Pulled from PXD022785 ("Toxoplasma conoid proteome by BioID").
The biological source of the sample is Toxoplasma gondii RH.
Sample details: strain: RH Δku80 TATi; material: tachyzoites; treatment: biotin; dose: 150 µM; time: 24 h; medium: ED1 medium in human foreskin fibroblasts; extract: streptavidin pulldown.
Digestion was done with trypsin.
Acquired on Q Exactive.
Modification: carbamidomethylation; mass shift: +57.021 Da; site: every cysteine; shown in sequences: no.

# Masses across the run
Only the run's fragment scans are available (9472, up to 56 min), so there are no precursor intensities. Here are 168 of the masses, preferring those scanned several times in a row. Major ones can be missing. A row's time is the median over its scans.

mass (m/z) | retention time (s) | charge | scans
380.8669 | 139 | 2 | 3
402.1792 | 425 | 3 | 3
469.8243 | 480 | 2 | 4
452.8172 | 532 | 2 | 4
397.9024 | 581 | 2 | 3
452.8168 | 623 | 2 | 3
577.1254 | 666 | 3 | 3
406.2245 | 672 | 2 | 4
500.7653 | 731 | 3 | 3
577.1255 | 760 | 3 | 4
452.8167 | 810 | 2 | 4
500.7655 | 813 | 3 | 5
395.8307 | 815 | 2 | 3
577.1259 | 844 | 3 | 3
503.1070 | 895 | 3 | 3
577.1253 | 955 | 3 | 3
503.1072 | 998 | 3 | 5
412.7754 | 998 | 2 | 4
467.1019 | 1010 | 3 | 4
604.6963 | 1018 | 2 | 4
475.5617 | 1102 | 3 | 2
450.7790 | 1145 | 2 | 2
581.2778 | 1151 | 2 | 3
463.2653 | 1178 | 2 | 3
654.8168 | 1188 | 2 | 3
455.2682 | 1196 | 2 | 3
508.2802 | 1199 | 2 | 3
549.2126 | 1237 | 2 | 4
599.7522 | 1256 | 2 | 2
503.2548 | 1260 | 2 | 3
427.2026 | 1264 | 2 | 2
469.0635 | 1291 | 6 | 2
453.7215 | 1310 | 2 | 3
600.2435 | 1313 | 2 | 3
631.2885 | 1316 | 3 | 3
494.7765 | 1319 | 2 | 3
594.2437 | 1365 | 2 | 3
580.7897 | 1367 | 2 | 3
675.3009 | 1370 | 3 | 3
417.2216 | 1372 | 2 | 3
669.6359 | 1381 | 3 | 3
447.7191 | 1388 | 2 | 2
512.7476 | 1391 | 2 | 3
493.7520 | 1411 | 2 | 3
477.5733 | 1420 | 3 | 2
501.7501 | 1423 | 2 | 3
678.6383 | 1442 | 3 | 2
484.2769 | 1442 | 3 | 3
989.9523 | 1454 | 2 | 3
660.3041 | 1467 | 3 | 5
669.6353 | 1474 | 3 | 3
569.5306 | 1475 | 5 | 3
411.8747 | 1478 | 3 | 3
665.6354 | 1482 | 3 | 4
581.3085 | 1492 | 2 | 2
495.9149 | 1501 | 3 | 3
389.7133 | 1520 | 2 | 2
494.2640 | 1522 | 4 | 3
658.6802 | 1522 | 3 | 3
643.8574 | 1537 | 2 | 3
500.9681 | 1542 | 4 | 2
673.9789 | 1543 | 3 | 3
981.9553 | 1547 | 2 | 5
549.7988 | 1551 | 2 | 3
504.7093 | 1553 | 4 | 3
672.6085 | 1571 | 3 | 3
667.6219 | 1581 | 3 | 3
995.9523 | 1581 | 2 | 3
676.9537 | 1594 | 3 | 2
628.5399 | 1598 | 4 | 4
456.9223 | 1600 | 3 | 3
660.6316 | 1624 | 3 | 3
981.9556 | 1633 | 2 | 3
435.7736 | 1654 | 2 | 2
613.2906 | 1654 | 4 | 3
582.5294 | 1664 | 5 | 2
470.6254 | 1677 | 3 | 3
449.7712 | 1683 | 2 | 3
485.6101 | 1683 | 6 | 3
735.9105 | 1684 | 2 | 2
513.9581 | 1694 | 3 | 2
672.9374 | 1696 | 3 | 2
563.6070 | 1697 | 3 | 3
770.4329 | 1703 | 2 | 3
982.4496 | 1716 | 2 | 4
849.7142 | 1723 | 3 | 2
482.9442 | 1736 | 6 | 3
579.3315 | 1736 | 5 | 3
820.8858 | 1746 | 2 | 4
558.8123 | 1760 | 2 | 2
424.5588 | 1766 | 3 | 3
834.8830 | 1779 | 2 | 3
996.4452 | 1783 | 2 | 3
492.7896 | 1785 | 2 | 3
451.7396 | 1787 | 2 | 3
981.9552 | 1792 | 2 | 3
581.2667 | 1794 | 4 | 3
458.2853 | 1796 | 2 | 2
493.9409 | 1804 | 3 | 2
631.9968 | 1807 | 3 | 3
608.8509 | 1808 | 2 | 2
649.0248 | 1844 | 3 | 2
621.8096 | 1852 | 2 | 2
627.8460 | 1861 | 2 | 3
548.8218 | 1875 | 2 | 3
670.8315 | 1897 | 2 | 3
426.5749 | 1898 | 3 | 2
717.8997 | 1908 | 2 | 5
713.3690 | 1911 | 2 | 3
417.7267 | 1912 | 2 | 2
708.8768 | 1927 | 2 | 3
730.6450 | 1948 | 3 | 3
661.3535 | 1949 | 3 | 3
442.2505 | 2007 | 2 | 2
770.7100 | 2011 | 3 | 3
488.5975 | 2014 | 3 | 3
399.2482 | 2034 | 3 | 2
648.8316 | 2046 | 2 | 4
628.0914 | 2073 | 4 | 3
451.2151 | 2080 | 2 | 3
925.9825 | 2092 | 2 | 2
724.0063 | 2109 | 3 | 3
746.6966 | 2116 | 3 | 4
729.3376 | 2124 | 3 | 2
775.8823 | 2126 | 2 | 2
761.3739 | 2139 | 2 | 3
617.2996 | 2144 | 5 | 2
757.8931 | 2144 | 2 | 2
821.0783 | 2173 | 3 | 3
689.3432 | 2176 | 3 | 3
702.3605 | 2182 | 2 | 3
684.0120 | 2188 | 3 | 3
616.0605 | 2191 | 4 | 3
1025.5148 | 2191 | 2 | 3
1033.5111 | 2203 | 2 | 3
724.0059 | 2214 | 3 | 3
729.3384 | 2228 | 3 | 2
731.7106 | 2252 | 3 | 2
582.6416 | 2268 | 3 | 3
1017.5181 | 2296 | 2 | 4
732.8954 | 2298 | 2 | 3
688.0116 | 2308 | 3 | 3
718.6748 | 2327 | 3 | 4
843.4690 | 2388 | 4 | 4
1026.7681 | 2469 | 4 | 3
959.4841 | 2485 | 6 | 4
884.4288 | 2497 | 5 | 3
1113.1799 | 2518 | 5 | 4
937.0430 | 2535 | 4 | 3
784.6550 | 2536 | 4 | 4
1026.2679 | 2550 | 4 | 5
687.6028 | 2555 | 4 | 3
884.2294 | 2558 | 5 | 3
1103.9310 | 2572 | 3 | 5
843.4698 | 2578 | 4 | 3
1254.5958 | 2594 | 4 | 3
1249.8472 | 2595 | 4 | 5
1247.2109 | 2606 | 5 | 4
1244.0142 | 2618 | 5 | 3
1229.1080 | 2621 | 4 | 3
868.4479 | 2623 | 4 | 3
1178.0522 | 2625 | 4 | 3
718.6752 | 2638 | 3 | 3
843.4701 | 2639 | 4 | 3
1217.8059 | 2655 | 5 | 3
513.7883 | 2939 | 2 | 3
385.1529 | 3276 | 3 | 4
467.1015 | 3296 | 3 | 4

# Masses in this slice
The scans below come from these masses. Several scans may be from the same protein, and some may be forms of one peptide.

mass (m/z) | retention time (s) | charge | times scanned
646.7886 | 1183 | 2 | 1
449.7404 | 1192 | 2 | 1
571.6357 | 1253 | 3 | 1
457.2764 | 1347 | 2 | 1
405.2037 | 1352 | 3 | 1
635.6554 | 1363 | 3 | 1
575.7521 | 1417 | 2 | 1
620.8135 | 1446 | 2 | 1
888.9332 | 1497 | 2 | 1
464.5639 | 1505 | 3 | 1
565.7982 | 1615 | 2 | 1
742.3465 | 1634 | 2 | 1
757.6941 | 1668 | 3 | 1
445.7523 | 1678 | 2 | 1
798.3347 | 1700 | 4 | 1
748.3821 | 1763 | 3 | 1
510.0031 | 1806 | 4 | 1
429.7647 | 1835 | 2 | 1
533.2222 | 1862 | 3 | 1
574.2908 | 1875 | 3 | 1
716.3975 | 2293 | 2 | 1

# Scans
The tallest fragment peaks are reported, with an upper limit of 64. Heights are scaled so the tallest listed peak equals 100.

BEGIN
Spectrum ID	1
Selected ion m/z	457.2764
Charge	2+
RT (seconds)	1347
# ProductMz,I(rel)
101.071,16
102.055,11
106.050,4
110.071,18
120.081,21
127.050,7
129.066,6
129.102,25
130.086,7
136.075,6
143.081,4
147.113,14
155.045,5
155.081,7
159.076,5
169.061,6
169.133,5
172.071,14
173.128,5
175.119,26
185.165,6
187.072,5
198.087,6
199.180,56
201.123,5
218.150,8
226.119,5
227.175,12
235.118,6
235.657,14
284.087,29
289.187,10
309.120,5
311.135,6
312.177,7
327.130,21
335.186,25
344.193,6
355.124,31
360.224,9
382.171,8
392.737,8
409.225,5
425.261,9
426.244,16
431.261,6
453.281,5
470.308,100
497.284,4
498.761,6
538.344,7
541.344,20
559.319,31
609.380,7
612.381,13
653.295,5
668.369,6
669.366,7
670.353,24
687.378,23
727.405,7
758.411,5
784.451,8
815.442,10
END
Possible identities:
1. LLQGAAAAAK [very strong]
Source protein: 30S ribosomal protein S1, putative (BN1205_033830, A0A125YQ75)
Annotated peaks: y1 = 147.113; y2 = 218.150; y3 = 289.187; y4 = 360.224; y5 = 431.261; y7 = 559.319; y8 = 687.378; y8²⁺ = 344.193; b2 = 227.175; y1-H2O = 129.102; y1-NH3 = 130.086; y2-NH3 = 201.123; y8-NH3 = 670.353; a2 = 199.180; imm. Q = 101.071
Looks chimeric with: EGDAAPVVR, 2+, precursor 457.24. Ions: y1 = 175.119; b2 = 187.072; y4 = 470.308; y5 = 541.344; y6 = 612.381; y7 = 727.405

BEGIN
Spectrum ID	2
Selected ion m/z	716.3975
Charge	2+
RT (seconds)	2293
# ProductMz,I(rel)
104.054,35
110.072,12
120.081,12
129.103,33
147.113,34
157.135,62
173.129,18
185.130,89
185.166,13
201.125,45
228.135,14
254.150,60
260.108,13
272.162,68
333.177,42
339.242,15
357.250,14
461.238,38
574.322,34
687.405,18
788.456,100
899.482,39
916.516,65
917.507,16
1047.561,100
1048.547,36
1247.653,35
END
Possible identities:
1. LASLMQTILQGEK [very strong]
Source protein: Uncharacterized protein (BN1205_062110, V4YRJ7)
Annotated peaks: y1 = 147.113; y3 = 333.177; y4 = 461.238; y5 = 574.322; y6 = 687.405; y7 = 788.456; y8 = 916.516; y9 = 1047.561; b2 = 185.130; b3 = 272.162; y1-H2O = 129.103; y8-NH3 = 899.482; b3-H2O = 254.150; a2 = 157.135; int. SL-CO = 173.129; int. SL = 201.125; int. MQ = 260.108; imm. M = 104.054

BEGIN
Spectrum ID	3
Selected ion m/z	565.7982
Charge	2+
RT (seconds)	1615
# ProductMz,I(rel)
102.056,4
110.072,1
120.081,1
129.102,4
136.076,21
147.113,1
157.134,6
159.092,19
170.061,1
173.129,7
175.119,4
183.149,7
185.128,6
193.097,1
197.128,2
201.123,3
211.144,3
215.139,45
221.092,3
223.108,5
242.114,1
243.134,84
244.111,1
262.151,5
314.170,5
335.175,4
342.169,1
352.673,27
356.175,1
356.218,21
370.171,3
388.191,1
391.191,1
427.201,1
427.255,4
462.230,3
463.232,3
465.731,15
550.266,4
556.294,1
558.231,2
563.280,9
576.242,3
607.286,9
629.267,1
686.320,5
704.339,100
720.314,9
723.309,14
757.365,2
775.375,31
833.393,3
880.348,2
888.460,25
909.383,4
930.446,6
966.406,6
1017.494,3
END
Possible identities:
1. LEIAPGSQGMK [very strong]
Source protein: P-type Ca(2+) transporter (BN1205_025160, B6KJD0)
Annotated peaks: y1 = 147.113; y3 = 335.175; y4 = 463.232; y5 = 550.266; y6 = 607.286; y7 = 704.339; y7²⁺ = 352.673; y8 = 775.375; y8²⁺ = 388.191; y9 = 888.460; y10 = 1017.494; b2 = 243.134; b3 = 356.218; b4 = 427.255; y1-H2O = 129.102; y8-H2O = 757.365; a2 = 215.139; int. IA-CO = 157.134; int. IA = 185.128; int. PGS = 242.114; int. EIA = 314.170; int. PGSQ = 370.171; int. PGSQGM = 558.231; imm. E = 102.056

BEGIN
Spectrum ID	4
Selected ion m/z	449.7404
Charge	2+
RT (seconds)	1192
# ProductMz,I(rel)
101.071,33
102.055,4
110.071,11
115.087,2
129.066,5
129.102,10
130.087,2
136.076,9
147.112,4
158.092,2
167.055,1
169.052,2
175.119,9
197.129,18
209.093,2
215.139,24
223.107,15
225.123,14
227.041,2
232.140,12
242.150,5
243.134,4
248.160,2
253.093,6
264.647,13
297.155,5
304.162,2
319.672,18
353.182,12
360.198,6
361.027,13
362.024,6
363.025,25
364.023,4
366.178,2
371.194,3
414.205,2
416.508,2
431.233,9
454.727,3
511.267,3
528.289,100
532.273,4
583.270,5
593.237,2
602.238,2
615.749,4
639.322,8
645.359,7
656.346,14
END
Possible identities:
1. ELQPAQGR [very strong]
Source protein: P-type Ca(2+) transporter (BN1205_025160, B6KJD0)
Annotated peaks: y1 = 175.119; y2 = 232.140; y3 = 360.198; y4 = 431.233; y5 = 528.289; y5²⁺ = 264.647; y6 = 656.346; b2 = 243.134; b3 = 371.194; y1-NH3 = 158.092; y4-NH3 = 414.205; y5-NH3 = 511.267; y6-NH3 = 639.322; b2-H2O = 225.123; b3-H2O = 353.182; a1 = 102.055; a2 = 215.139; int. LQ = 242.150; int. QPA = 297.155; imm. Q = 101.071

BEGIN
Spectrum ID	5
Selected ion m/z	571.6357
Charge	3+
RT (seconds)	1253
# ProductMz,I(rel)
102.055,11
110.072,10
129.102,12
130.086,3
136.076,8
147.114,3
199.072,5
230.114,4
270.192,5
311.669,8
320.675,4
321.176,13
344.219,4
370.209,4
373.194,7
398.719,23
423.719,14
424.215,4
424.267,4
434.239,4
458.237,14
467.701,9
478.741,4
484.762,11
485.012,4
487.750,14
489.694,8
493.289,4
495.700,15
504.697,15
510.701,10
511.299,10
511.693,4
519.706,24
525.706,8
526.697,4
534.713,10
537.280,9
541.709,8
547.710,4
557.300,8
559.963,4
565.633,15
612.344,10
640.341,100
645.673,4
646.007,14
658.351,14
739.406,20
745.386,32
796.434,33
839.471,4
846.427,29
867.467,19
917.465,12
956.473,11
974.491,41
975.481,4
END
Possible identities:
1. RLPGSEVGATSTVHSSK [very strong]
Source protein: Putative transmembrane protein (BN1205_043610, B9QF52)
Annotated peaks: y1 = 147.114; y3 = 321.176; y4 = 458.237; y5 = 557.300; y6 = 658.351; y7 = 745.386; y7²⁺ = 373.194; y8 = 846.427; y8²⁺ = 423.719; y9 = 917.465; y10 = 974.491; y10²⁺ = 487.750; y11²⁺ = 537.280; b2 = 270.192; b4 = 424.267; b5 = 511.299; b6 = 640.341; b6²⁺ = 320.675; b7 = 739.406; b7²⁺ = 370.209; b8 = 796.434; b8²⁺ = 398.719; b9 = 867.467; b9²⁺ = 434.239; b10²⁺ = 484.762; y1-H2O = 129.102; y1-NH3 = 130.086; y10-H2O = 956.473; y10-H2O²⁺ = 478.741; b5-H2O = 493.289; b6-H2O²⁺ = 311.669; a6 = 612.344; a9 = 839.471; precursor-H2O³⁺ = 565.633; int. GAT = 230.114; imm. E = 102.055; imm. H = 110.072

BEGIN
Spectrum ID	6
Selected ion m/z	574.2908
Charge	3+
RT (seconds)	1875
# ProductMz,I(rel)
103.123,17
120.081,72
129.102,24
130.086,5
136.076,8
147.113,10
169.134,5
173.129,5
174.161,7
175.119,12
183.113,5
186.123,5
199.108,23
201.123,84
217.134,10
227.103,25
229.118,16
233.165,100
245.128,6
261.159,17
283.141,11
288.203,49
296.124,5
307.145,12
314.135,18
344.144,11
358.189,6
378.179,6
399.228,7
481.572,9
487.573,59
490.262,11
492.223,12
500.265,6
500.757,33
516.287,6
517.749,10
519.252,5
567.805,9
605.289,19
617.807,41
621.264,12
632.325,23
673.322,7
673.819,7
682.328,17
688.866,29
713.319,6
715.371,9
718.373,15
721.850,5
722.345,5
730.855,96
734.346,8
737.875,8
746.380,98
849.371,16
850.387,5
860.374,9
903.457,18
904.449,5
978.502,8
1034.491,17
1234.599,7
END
Possible identities:
1. FIPESIGKDIENACK [very strong]
Source protein: Small ribosomal subunit protein eS1 (BN1205_022930, B9PGG2)
Annotated peaks: y1 = 147.113; y2 = 307.145; y3 = 378.179; y4 = 492.223; y5 = 621.264; y6 = 734.346; y7 = 849.371; y9 = 1034.491; y9²⁺ = 517.749; y11 = 1234.599; y11²⁺ = 617.807; y12²⁺ = 682.328; y13²⁺ = 730.855; y13³⁺ = 487.573; b2 = 261.159; y1-H2O = 129.102; y1-NH3 = 130.086; y12-H2O²⁺ = 673.322; y12-NH3²⁺ = 673.819; y13-H2O²⁺ = 721.850; y13-NH3²⁺ = 722.345; a2 = 233.165; int. PES-H2O = 296.124; int. PES = 314.135; imm. F = 120.081

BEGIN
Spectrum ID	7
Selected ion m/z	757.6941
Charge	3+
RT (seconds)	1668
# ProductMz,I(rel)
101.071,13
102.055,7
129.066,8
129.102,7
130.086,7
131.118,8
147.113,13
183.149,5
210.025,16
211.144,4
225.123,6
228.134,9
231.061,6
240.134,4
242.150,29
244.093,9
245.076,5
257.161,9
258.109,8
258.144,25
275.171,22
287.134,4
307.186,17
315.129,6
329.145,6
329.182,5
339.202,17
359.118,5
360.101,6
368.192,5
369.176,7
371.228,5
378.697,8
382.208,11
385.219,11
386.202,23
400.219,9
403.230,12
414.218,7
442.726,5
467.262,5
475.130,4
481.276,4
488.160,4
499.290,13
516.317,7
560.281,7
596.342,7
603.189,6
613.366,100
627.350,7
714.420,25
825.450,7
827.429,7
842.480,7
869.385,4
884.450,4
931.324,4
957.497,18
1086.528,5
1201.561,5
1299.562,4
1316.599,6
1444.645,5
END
Possible identities:
1. IQSAVQEAGADDEDQTPLQQK [very strong]
Source protein: P-type Ca(2+) transporter (BN1205_025160, B6KJD0)
Annotated peaks: y1 = 147.113; y2 = 275.171; y3 = 403.230; y4 = 516.317; y5 = 613.366; y5²⁺ = 307.186; y6 = 714.420; y7 = 842.480; y8 = 957.497; y9 = 1086.528; y10 = 1201.561; y11 = 1316.599; y13 = 1444.645; b2 = 242.150; b3 = 329.182; b4 = 400.219; b5 = 499.290; b6 = 627.350; b8 = 827.429; b9 = 884.450; y1-H2O = 129.102; y1-NH3 = 130.086; y2-H2O = 257.161; y2-NH3 = 258.144; y3-H2O = 385.219; y3-NH3 = 386.202; y5-NH3 = 596.342; y7-NH3 = 825.450; y11-NH3 = 1299.562; b2-NH3 = 225.123; b4-H2O = 382.208; b5-H2O = 481.276; int. AG = 129.066; int. PL-CO = 183.149; int. PL = 211.144; int. VQ = 228.134; int. DD = 231.061; int. DQ = 244.093; int. DE = 245.076; int. QE = 258.109; int. QSA = 287.134; int. AGAD = 315.129; int. QEA = 329.145; int. PLQ = 339.202; int. GADD = 359.118; int. PLQQ = 467.262; int. DDED = 475.130; int. DEDQ = 488.160; imm. Q = 101.071; imm. E = 102.055

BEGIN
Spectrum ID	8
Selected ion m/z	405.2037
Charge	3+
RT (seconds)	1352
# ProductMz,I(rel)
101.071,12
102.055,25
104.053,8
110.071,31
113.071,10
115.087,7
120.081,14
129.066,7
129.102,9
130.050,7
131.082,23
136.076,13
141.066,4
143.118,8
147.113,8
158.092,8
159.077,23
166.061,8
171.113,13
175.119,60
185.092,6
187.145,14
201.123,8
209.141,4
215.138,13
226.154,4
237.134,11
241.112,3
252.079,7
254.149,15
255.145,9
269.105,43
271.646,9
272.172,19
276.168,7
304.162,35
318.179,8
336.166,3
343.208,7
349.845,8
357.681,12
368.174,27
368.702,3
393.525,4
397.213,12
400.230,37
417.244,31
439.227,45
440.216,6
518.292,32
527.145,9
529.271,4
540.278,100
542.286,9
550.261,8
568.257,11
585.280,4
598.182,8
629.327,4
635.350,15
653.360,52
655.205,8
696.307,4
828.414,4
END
Possible identities:
1. MHVAEQTLER [very strong]
Source protein: Uncharacterized protein (BN1205_062110, V4YRJ7)
Annotated peaks: y1 = 175.119; y2 = 304.162; y3 = 417.244; y4 = 518.292; b2 = 269.105; b3 = 368.174; b5 = 568.257; b6 = 696.307; y1-NH3 = 158.092; y5-NH3 = 629.327; y7-H2O = 828.414; a2 = 241.112; imm. Q = 101.071; imm. E = 102.055; imm. M = 104.053; imm. H = 110.071

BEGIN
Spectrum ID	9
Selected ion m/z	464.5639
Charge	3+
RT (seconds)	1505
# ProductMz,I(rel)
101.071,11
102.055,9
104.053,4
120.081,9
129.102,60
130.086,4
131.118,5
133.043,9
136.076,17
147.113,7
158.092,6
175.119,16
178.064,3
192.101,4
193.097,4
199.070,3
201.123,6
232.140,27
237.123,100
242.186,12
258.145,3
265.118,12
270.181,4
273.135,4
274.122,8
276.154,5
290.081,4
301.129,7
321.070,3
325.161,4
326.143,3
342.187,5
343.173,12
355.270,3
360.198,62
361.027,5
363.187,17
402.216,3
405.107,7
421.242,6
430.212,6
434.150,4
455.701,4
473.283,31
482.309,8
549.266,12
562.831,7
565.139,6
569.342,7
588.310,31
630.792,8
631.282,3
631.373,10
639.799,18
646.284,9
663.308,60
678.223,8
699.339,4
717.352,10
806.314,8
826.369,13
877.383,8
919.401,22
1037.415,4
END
Possible identities:
1. IKLCCEDIQGR [very strong]
Source protein: Small ribosomal subunit protein eS1 (BN1205_022930, B9PGG2)
Annotated peaks: y1 = 175.119; y2 = 232.140; y3 = 360.198; y4 = 473.283; y5 = 588.310; y6 = 717.352; y7 = 877.383; y8 = 1037.415; y10²⁺ = 639.799; b2 = 242.186; b3 = 355.270; b7 = 919.401; y1-NH3 = 158.092; y3-H2O = 342.187; y3-NH3 = 343.173; y6-H2O = 699.339; y10-H2O²⁺ = 630.792; y10-NH3²⁺ = 631.282; int. KLC = 402.216; int. CED = 405.107; int. LCC = 434.150; int. CCED = 565.139; imm. Q = 101.071; imm. E = 102.055; imm. C(cam) = 133.043
Looks chimeric with: TYNWSEK, 2+, precursor 464.21. Ions: y1 = 147.113; b2 = 265.118; y2 = 276.154; y3 = 363.187; y4 = 549.266; y5 = 663.308; y6 = 826.369

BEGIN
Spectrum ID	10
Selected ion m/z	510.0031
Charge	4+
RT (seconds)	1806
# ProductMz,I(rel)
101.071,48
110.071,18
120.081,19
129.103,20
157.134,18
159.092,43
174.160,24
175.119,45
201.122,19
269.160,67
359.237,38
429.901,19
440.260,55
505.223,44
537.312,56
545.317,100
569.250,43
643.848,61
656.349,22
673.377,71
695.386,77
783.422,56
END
Possible identities:
1. FHHIEETDQNLQWLAR [strong]
Source protein: P-type Ca(2+) transporter (BN1205_025160, B6KJD0)
Annotated peaks: y1 = 175.119; y3 = 359.237; y4 = 545.317; y5 = 673.377; b8²⁺ = 505.223; b9²⁺ = 569.250; y5-NH3 = 656.349; imm. Q = 101.071; imm. H = 110.071; imm. F = 120.081; imm. W = 159.092

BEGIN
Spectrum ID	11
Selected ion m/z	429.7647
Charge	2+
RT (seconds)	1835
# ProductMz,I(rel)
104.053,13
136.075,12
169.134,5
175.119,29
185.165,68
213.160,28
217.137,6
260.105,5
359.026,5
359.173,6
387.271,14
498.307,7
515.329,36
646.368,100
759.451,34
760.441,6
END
Possible identities:
1. VLMQVLR [very strong]
Source protein: Uncharacterized protein (BN1205_062110, V4YRJ7)
Annotated peaks: y1 = 175.119; y3 = 387.271; y4 = 515.329; y5 = 646.368; y6 = 759.451; b2 = 213.160; y4-NH3 = 498.307; a2 = 185.165; int. MQ = 260.105; int. MQV = 359.173; imm. M = 104.053

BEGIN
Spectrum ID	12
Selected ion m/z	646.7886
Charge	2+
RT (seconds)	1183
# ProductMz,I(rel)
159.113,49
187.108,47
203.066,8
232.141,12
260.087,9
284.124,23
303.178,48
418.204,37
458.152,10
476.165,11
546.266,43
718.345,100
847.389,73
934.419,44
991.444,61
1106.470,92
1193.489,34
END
Possible identities:
1. VSDGSEATQDAGR [very strong]
Source protein: 30S ribosomal protein S1, putative (BN1205_033830, A0A125YQ75)
Annotated peaks: y2 = 232.141; y3 = 303.178; y4 = 418.204; y5 = 546.266; y7 = 718.345; y8 = 847.389; y9 = 934.419; y10 = 991.444; y11 = 1106.470; b2 = 187.108; b3-H2O = 284.124; a2 = 159.113; int. SD = 203.066; int. SDG = 260.087

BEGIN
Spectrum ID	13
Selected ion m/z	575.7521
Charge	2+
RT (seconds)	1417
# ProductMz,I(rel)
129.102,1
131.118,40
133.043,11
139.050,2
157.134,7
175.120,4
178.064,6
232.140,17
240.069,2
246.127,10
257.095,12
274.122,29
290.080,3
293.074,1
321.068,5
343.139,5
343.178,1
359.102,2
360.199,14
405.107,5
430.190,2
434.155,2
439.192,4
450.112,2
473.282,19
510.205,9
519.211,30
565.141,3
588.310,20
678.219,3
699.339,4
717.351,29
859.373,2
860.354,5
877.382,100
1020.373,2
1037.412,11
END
Compared with scan 9, this peptide measures about 241.18 Da lighter. The peaks in common include scan 9's y1, y2, y3, y4, y5, y6, y7 and y8. Moved by the same mass, divided by the ion's charge: scan 9's b7 to 678.219 (b5 here), y10²⁺ to 519.211 (y8²⁺ here).
Possible identities:
1. LCCEDIQGR [very strong]
Source protein: Small ribosomal subunit protein eS1 (BN1205_022930, B9PGG2)
Annotated peaks: y1 = 175.120; y2 = 232.140; y3 = 360.199; y4 = 473.282; y5 = 588.310; y6 = 717.351; y7 = 877.382; y7²⁺ = 439.192; y8 = 1037.412; y8²⁺ = 519.211; b2 = 274.122; b3 = 434.155; b5 = 678.219; y6-H2O = 699.339; y7-H2O = 859.373; y7-NH3 = 860.354; y7-H2O²⁺ = 430.190; y8-H2O²⁺ = 510.205; a2 = 246.127; int. CE = 290.080; int. CC-CO = 293.074; int. CC = 321.068; int. CED = 405.107; int. CCE = 450.112; int. CCED = 565.141; imm. C(cam) = 133.043

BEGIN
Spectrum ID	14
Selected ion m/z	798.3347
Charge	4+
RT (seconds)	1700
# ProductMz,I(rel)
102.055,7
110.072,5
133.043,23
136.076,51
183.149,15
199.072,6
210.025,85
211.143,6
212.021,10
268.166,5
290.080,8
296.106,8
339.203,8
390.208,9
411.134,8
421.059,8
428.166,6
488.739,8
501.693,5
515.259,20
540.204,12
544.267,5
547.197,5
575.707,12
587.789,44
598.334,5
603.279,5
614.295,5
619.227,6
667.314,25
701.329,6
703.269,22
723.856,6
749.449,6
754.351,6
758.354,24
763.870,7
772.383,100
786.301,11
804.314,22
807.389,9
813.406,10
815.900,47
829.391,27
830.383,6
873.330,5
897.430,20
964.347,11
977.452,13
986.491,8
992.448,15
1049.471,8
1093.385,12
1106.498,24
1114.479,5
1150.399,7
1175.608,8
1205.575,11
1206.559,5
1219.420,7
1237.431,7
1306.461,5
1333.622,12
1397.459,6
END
Possible identities:
1. HGTDEYTCEGSCYSPIGAVNYAGSSHSQR [very strong]
Source protein: P-type Ca(2+) transporter (BN1205_025160, B6KJD0)
Annotated peaks: y3 = 390.208; y5 = 614.295; y6 = 701.329; y7 = 758.354; y8 = 829.391; y9 = 992.448; y10 = 1106.498; y11 = 1205.575; y11²⁺ = 603.279; y13 = 1333.622; y13²⁺ = 667.314; y14²⁺ = 723.856; y15²⁺ = 772.383; y15³⁺ = 515.259; y16²⁺ = 815.900; y16³⁺ = 544.267; y17²⁺ = 897.430; y18²⁺ = 977.452; y20²⁺ = 1049.471; b5 = 540.204; b6 = 703.269; b7 = 804.314; b8 = 964.347; b9 = 1093.385; b9²⁺ = 547.197; b10 = 1150.399; b10²⁺ = 575.707; b11 = 1237.431; b11²⁺ = 619.227; b12 = 1397.459; y15-NH3²⁺ = 763.870; y16-NH3²⁺ = 807.389; b7-H2O = 786.301; b11-H2O = 1219.420; int. PI-CO = 183.149; int. PI = 211.143; int. PIG = 268.166; int. CE = 290.080; int. PIGA = 339.203; int. SCY = 411.134; imm. E = 102.055; imm. H = 110.072; imm. C(cam) = 133.043; imm. Y = 136.076

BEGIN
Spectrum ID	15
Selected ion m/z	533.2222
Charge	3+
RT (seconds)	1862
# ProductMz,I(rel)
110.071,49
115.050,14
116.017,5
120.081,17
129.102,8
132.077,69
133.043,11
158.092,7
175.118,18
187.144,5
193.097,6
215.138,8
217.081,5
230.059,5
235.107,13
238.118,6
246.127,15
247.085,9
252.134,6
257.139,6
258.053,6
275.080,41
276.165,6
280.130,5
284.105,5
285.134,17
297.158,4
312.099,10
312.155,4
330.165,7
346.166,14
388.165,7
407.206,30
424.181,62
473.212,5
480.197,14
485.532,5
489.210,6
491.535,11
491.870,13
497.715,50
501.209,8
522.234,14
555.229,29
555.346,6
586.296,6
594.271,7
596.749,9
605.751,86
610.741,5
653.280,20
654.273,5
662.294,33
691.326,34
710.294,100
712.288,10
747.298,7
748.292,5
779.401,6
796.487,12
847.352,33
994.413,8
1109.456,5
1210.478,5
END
Possible identities:
1. NCLTDFHGMDMTR [very strong]
Source protein: Small ribosomal subunit protein eS1 (BN1205_022930, B9PGG2)
Annotated peaks: y1 = 175.118; y2 = 276.165; y3 = 407.206; y4 = 522.234; y5 = 653.280; y6 = 710.294; y7 = 847.352; y7²⁺ = 424.181; y8 = 994.413; y8²⁺ = 497.715; y9 = 1109.456; y9²⁺ = 555.229; y10²⁺ = 605.751; y11²⁺ = 662.294; b2 = 275.080; b3 = 388.165; b4 = 489.210; y1-NH3 = 158.092; y10-H2O²⁺ = 596.749; b2-NH3 = 258.053; a2 = 247.085; int. LT-CO = 187.144; int. LT = 215.138; int. TD = 217.081; int. FH-CO = 257.139; int. FH = 285.134; int. LTD-H2O = 312.155; int. LTD = 330.165; int. TDFH = 501.209; imm. H = 110.071; imm. F = 120.081; imm. C(cam) = 133.043

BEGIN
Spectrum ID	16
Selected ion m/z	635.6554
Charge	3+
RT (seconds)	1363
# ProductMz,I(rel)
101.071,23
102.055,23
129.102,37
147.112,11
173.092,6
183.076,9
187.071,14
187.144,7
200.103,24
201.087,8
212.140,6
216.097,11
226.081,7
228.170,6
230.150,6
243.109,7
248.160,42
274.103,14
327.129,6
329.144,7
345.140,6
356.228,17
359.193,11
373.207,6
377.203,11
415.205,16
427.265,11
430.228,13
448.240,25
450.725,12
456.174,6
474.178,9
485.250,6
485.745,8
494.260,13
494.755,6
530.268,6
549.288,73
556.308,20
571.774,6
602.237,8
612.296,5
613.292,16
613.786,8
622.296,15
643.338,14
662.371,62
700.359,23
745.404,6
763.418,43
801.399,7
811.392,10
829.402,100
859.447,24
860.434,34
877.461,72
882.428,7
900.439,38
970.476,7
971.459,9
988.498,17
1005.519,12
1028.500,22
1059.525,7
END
Possible identities:
1. KVQAESGEAQNTLTAETK [very strong]
Source protein: Small ribosomal subunit protein eS1 (BN1205_022930, B9PGG2)
Annotated peaks: y1 = 147.112; y2 = 248.160; y3 = 377.203; y4 = 448.240; y5 = 549.288; y6 = 662.371; y7 = 763.418; y8 = 877.461; y9 = 1005.519; b2 = 228.170; b3 = 356.228; b4 = 427.265; b5 = 556.308; b6 = 643.338; b7 = 700.359; b8 = 829.402; b8²⁺ = 415.205; b9 = 900.439; b9²⁺ = 450.725; b10 = 1028.500; b11²⁺ = 571.774; b12²⁺ = 622.296; y1-H2O = 129.102; y2-H2O = 230.150; y3-H2O = 359.193; y4-H2O = 430.228; y7-H2O = 745.404; y7-H2O²⁺ = 373.207; y8-H2O = 859.447; y8-NH3 = 860.434; y9-NH3 = 988.498; y9-H2O²⁺ = 494.260; y9-NH3²⁺ = 494.755; y10-NH3 = 1059.525; y10-NH3²⁺ = 530.268; b8-H2O = 811.392; b9-H2O = 882.428; b12-H2O²⁺ = 613.292; b12-NH3²⁺ = 613.786; int. TA = 173.092; int. AE-H2O = 183.076; int. GE = 187.071; int. QA = 200.103; int. AE = 201.087; int. NT = 216.097; int. QN = 243.109; int. ESG = 274.103; int. QAE = 329.144; int. AESG = 345.140; imm. Q = 101.071; imm. E = 102.055

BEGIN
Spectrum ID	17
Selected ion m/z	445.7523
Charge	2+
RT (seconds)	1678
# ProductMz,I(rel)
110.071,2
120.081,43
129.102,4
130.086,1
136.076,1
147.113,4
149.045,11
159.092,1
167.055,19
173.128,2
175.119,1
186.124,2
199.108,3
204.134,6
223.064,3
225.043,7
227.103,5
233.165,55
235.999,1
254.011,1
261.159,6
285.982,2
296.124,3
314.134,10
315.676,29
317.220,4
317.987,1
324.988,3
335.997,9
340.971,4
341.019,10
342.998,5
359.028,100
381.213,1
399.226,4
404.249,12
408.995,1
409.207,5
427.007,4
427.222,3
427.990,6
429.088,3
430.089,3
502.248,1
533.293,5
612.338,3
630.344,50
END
Relative to scan 6, this peptide measures about 830.36 Da lighter. The peaks in common include that scan's b2 and y1. Moved by the same mass, divided by the ion's charge: that scan's y9 to 204.134 (y2 here), y13²⁺ to 315.676 (y6²⁺ here).
Possible identities:
1. FIPESIGK [very strong]
Source protein: Small ribosomal subunit protein eS1 (BN1205_022930, B9PGG2)
Annotated peaks: y1 = 147.113; y2 = 204.134; y3 = 317.220; y4 = 404.249; y5 = 533.293; y6 = 630.344; y6²⁺ = 315.676; b2 = 261.159; y1-H2O = 129.102; y1-NH3 = 130.086; y2-H2O = 186.124; y6-H2O = 612.338; a2 = 233.165; int. PE-CO = 199.108; int. PE = 227.103; int. PES-H2O = 296.124; int. PES = 314.134; imm. F = 120.081

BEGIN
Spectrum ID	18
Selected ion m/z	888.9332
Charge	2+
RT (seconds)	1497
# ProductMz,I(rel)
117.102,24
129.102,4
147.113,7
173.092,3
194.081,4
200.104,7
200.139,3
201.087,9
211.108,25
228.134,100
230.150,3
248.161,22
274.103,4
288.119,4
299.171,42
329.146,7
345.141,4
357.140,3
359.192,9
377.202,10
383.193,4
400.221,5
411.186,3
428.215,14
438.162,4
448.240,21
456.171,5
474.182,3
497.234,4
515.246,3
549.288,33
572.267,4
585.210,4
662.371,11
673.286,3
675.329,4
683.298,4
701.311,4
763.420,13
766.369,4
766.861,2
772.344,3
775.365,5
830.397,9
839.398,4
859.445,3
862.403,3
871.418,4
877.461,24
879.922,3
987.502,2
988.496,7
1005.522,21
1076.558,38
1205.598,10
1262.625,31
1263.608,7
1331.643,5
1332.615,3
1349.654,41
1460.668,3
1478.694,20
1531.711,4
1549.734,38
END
Relative to scan 16, this peptide measures about 128.09 Da lighter. Shared peaks include scan 16's y2, y3, y4, y5, y6, y7, y8 and y9. Shifted by that mass: that scan's b3 to 228.134 (b2 here), b4 to 299.171 (b3 here), b5 to 428.215 (b4 here), b6 to 515.246 (b5 here), b7 to 572.267 (b6 here).
Possible identities:
1. VQAESGEAQNTLTAETK [very strong]
Source protein: Small ribosomal subunit protein eS1 (BN1205_022930, B9PGG2)
Annotated peaks: y1 = 147.113; y2 = 248.161; y3 = 377.202; y4 = 448.240; y5 = 549.288; y6 = 662.371; y7 = 763.420; y8 = 877.461; y9 = 1005.522; y10 = 1076.558; y11 = 1205.598; y12 = 1262.625; y13 = 1349.654; y13²⁺ = 675.329; y14 = 1478.694; y15 = 1549.734; y15²⁺ = 775.365; y16²⁺ = 839.398; b2 = 228.134; b3 = 299.171; b4 = 428.215; b5 = 515.246; b6 = 572.267; b7 = 701.311; b8 = 772.344; y1-H2O = 129.102; y2-H2O = 230.150; y3-H2O = 359.192; y8-H2O = 859.445; y9-H2O = 987.502; y9-NH3 = 988.496; y13-H2O = 1331.643; y15-H2O = 1531.711; y15-H2O²⁺ = 766.369; y15-NH3²⁺ = 766.861; y16-H2O²⁺ = 830.397; b2-NH3 = 211.108; b4-NH3 = 411.186; b5-H2O = 497.234; b7-H2O = 683.298; a2 = 200.139; a4 = 400.221; precursor-H2O²⁺ = 879.922; int. TA = 173.092; int. QA = 200.104; int. AE = 201.087; int. ESG = 274.103; int. AES = 288.119; int. QAE = 329.146; int. AESG = 345.141

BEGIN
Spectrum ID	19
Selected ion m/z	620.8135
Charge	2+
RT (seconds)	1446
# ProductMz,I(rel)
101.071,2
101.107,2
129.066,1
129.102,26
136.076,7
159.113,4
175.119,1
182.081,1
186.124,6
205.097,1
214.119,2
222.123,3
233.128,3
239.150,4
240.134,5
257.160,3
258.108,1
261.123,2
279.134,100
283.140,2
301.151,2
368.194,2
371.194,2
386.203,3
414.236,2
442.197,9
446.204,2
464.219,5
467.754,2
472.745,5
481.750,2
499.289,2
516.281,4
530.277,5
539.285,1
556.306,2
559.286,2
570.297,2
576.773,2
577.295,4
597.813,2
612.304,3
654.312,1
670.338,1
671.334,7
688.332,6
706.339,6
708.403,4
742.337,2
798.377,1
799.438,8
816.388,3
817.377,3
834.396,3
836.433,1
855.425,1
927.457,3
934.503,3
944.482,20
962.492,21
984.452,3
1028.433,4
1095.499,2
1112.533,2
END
Possible identities: unidentified

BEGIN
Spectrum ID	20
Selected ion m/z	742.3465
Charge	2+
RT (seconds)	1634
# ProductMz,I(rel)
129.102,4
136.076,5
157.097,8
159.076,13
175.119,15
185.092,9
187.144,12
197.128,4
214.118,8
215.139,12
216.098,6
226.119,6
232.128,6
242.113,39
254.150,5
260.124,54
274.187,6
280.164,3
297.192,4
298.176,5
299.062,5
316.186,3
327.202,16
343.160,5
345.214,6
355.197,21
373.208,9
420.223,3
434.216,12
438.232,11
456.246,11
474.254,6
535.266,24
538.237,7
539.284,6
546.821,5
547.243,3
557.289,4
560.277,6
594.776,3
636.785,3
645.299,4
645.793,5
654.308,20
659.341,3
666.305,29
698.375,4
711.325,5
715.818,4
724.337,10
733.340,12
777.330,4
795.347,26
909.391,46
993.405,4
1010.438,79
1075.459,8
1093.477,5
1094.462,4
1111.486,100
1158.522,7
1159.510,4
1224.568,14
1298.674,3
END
Possible identities:
1. TGTLTTNEMTCVR [very strong]
Source protein: P-type Ca(2+) transporter (BN1205_025160, B6KJD0)
Annotated peaks: y1 = 175.119; y2 = 274.187; y3 = 434.216; y4 = 535.266; y5 = 666.305; y6 = 795.347; y7 = 909.391; y8 = 1010.438; y9 = 1111.486; y10 = 1224.568; b2 = 159.076; b3 = 260.124; b4 = 373.208; b5 = 474.254; y6-H2O = 777.330; y8-NH3 = 993.405; y9-H2O = 1093.477; y9-NH3 = 1094.462; y9-H2O²⁺ = 547.243; y11-H2O²⁺ = 654.308; b3-H2O = 242.113; b4-H2O = 355.197; b5-H2O = 456.246; b6-H2O = 557.289; a3 = 232.128; a4 = 345.214; precursor-H2O²⁺ = 733.340; int. TL-CO = 187.144; int. TL-H2O = 197.128; int. TL = 215.139; int. TN = 216.098; int. TLT-H2O = 298.176; int. TLT = 316.186

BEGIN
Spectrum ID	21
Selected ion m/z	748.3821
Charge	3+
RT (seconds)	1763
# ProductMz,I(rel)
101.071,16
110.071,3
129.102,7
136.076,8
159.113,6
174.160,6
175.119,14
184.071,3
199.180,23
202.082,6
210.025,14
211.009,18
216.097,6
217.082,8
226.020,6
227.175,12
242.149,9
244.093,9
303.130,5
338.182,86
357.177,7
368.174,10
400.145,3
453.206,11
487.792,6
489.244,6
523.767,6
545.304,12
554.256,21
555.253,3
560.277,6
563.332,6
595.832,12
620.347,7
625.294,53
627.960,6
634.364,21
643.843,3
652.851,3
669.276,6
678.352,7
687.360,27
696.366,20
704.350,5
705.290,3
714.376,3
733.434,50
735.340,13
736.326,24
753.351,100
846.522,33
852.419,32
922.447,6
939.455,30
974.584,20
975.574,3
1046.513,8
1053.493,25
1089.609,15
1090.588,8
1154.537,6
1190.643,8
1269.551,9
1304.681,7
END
Possible identities:
1. LLQAHAVLQDTNSVQATDYR [very strong]
Source protein: Uncharacterized protein (BN1205_062110, V4YRJ7)
Annotated peaks: y1 = 175.119; y2 = 338.182; y3 = 453.206; y4 = 554.256; y5 = 625.294; y6 = 753.351; y7 = 852.419; y8 = 939.455; y9 = 1053.493; y10 = 1154.537; b2 = 227.175; b5 = 563.332; b6 = 634.364; b7 = 733.434; b8 = 846.522; b9 = 974.584; b9²⁺ = 487.792; b10 = 1089.609; b10²⁺ = 545.304; b11 = 1190.643; b11²⁺ = 595.832; b12 = 1304.681; b12²⁺ = 652.851; b13²⁺ = 696.366; y6-H2O = 735.340; y6-NH3 = 736.326; y6-H2O²⁺ = 368.174; b12-H2O²⁺ = 643.843; b13-H2O²⁺ = 687.360; a2 = 199.180; int. NS-H2O = 184.071; int. NS = 202.082; int. TN = 216.097; int. DT = 217.082; int. LQ = 242.149; int. QD = 244.093; int. TNS = 303.130; int. LQD = 357.177; imm. Q = 101.071; imm. H = 110.071; imm. Y = 136.076

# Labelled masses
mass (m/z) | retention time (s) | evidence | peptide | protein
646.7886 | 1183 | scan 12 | VSDGSEATQDAGR | 30S ribosomal protein S1, putative (A0A125YQ75)
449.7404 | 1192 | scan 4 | ELQPAQGR | P-type Ca(2+) transporter (B6KJD0)
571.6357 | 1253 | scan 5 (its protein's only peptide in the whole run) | RLPGSEVGATSTVHSSK | Putative transmembrane protein (B9QF52) (rests on one peptide)
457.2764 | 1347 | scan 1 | LLQGAAAAAK | 30S ribosomal protein S1, putative (A0A125YQ75)
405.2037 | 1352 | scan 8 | MHVAEQTLER | Uncharacterized protein (V4YRJ7)
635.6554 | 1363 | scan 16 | KVQAESGEAQNTLTAETK | Small ribosomal subunit protein eS1 (B9PGG2)
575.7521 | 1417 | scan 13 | LCCEDIQGR | Small ribosomal subunit protein eS1 (B9PGG2)
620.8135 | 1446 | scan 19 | unassigned | -
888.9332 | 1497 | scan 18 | VQAESGEAQNTLTAETK | Small ribosomal subunit protein eS1 (B9PGG2)
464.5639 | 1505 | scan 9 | IKLCCEDIQGR | Small ribosomal subunit protein eS1 (B9PGG2)
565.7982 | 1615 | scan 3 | LEIAPGSQGMK | P-type Ca(2+) transporter (B6KJD0)
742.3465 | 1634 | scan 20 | TGTLTTNEMTCVR | P-type Ca(2+) transporter (B6KJD0)
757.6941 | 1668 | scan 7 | IQSAVQEAGADDEDQTPLQQK | P-type Ca(2+) transporter (B6KJD0)
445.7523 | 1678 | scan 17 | FIPESIGK | Small ribosomal subunit protein eS1 (B9PGG2)
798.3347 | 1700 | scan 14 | HGTDEYTCEGSCYSPIGAVNYAGSSHSQR | P-type Ca(2+) transporter (B6KJD0)
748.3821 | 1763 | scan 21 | LLQAHAVLQDTNSVQATDYR | Uncharacterized protein (V4YRJ7)
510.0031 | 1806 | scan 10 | FHHIEETDQNLQWLAR | P-type Ca(2+) transporter (B6KJD0)
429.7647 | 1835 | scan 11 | VLMQVLR | Uncharacterized protein (V4YRJ7)
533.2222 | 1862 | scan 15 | NCLTDFHGMDMTR | Small ribosomal subunit protein eS1 (B9PGG2)
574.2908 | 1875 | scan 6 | FIPESIGKDIENACK | Small ribosomal subunit protein eS1 (B9PGG2)
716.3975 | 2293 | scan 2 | LASLMQTILQGEK | Uncharacterized protein (V4YRJ7)

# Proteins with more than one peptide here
- Scans 1 and 12: 2 peptides of 30S ribosomal protein S1, putative (BN1205_033830, A0A125YQ75). These scans cover residues 855-864 and 1022-1034 of its 1523 residues.
- Scans 2, 8, 11 and 21: 4 peptides of Uncharacterized protein (BN1205_062110, V4YRJ7). These scans cover residues 150-169, 1057-1066, 1296-1302 and 1456-1468 of its 1545 residues.
- Scans 3, 4, 7, 10, 14 and 20: 6 peptides of P-type Ca(2+) transporter (BN1205_025160, B6KJD0). These scans cover residues 163-170, 277-297, 397-409, 417-445, 448-463 and 473-483 of its 1093 residues.
- Scans 6, 9, 13, 15, 16, 17 and 18: 7 peptides of Small ribosomal subunit protein eS1 (BN1205_022930, B9PGG2). These scans cover residues 84-107, 188-202 and 241-258 of its 259 residues.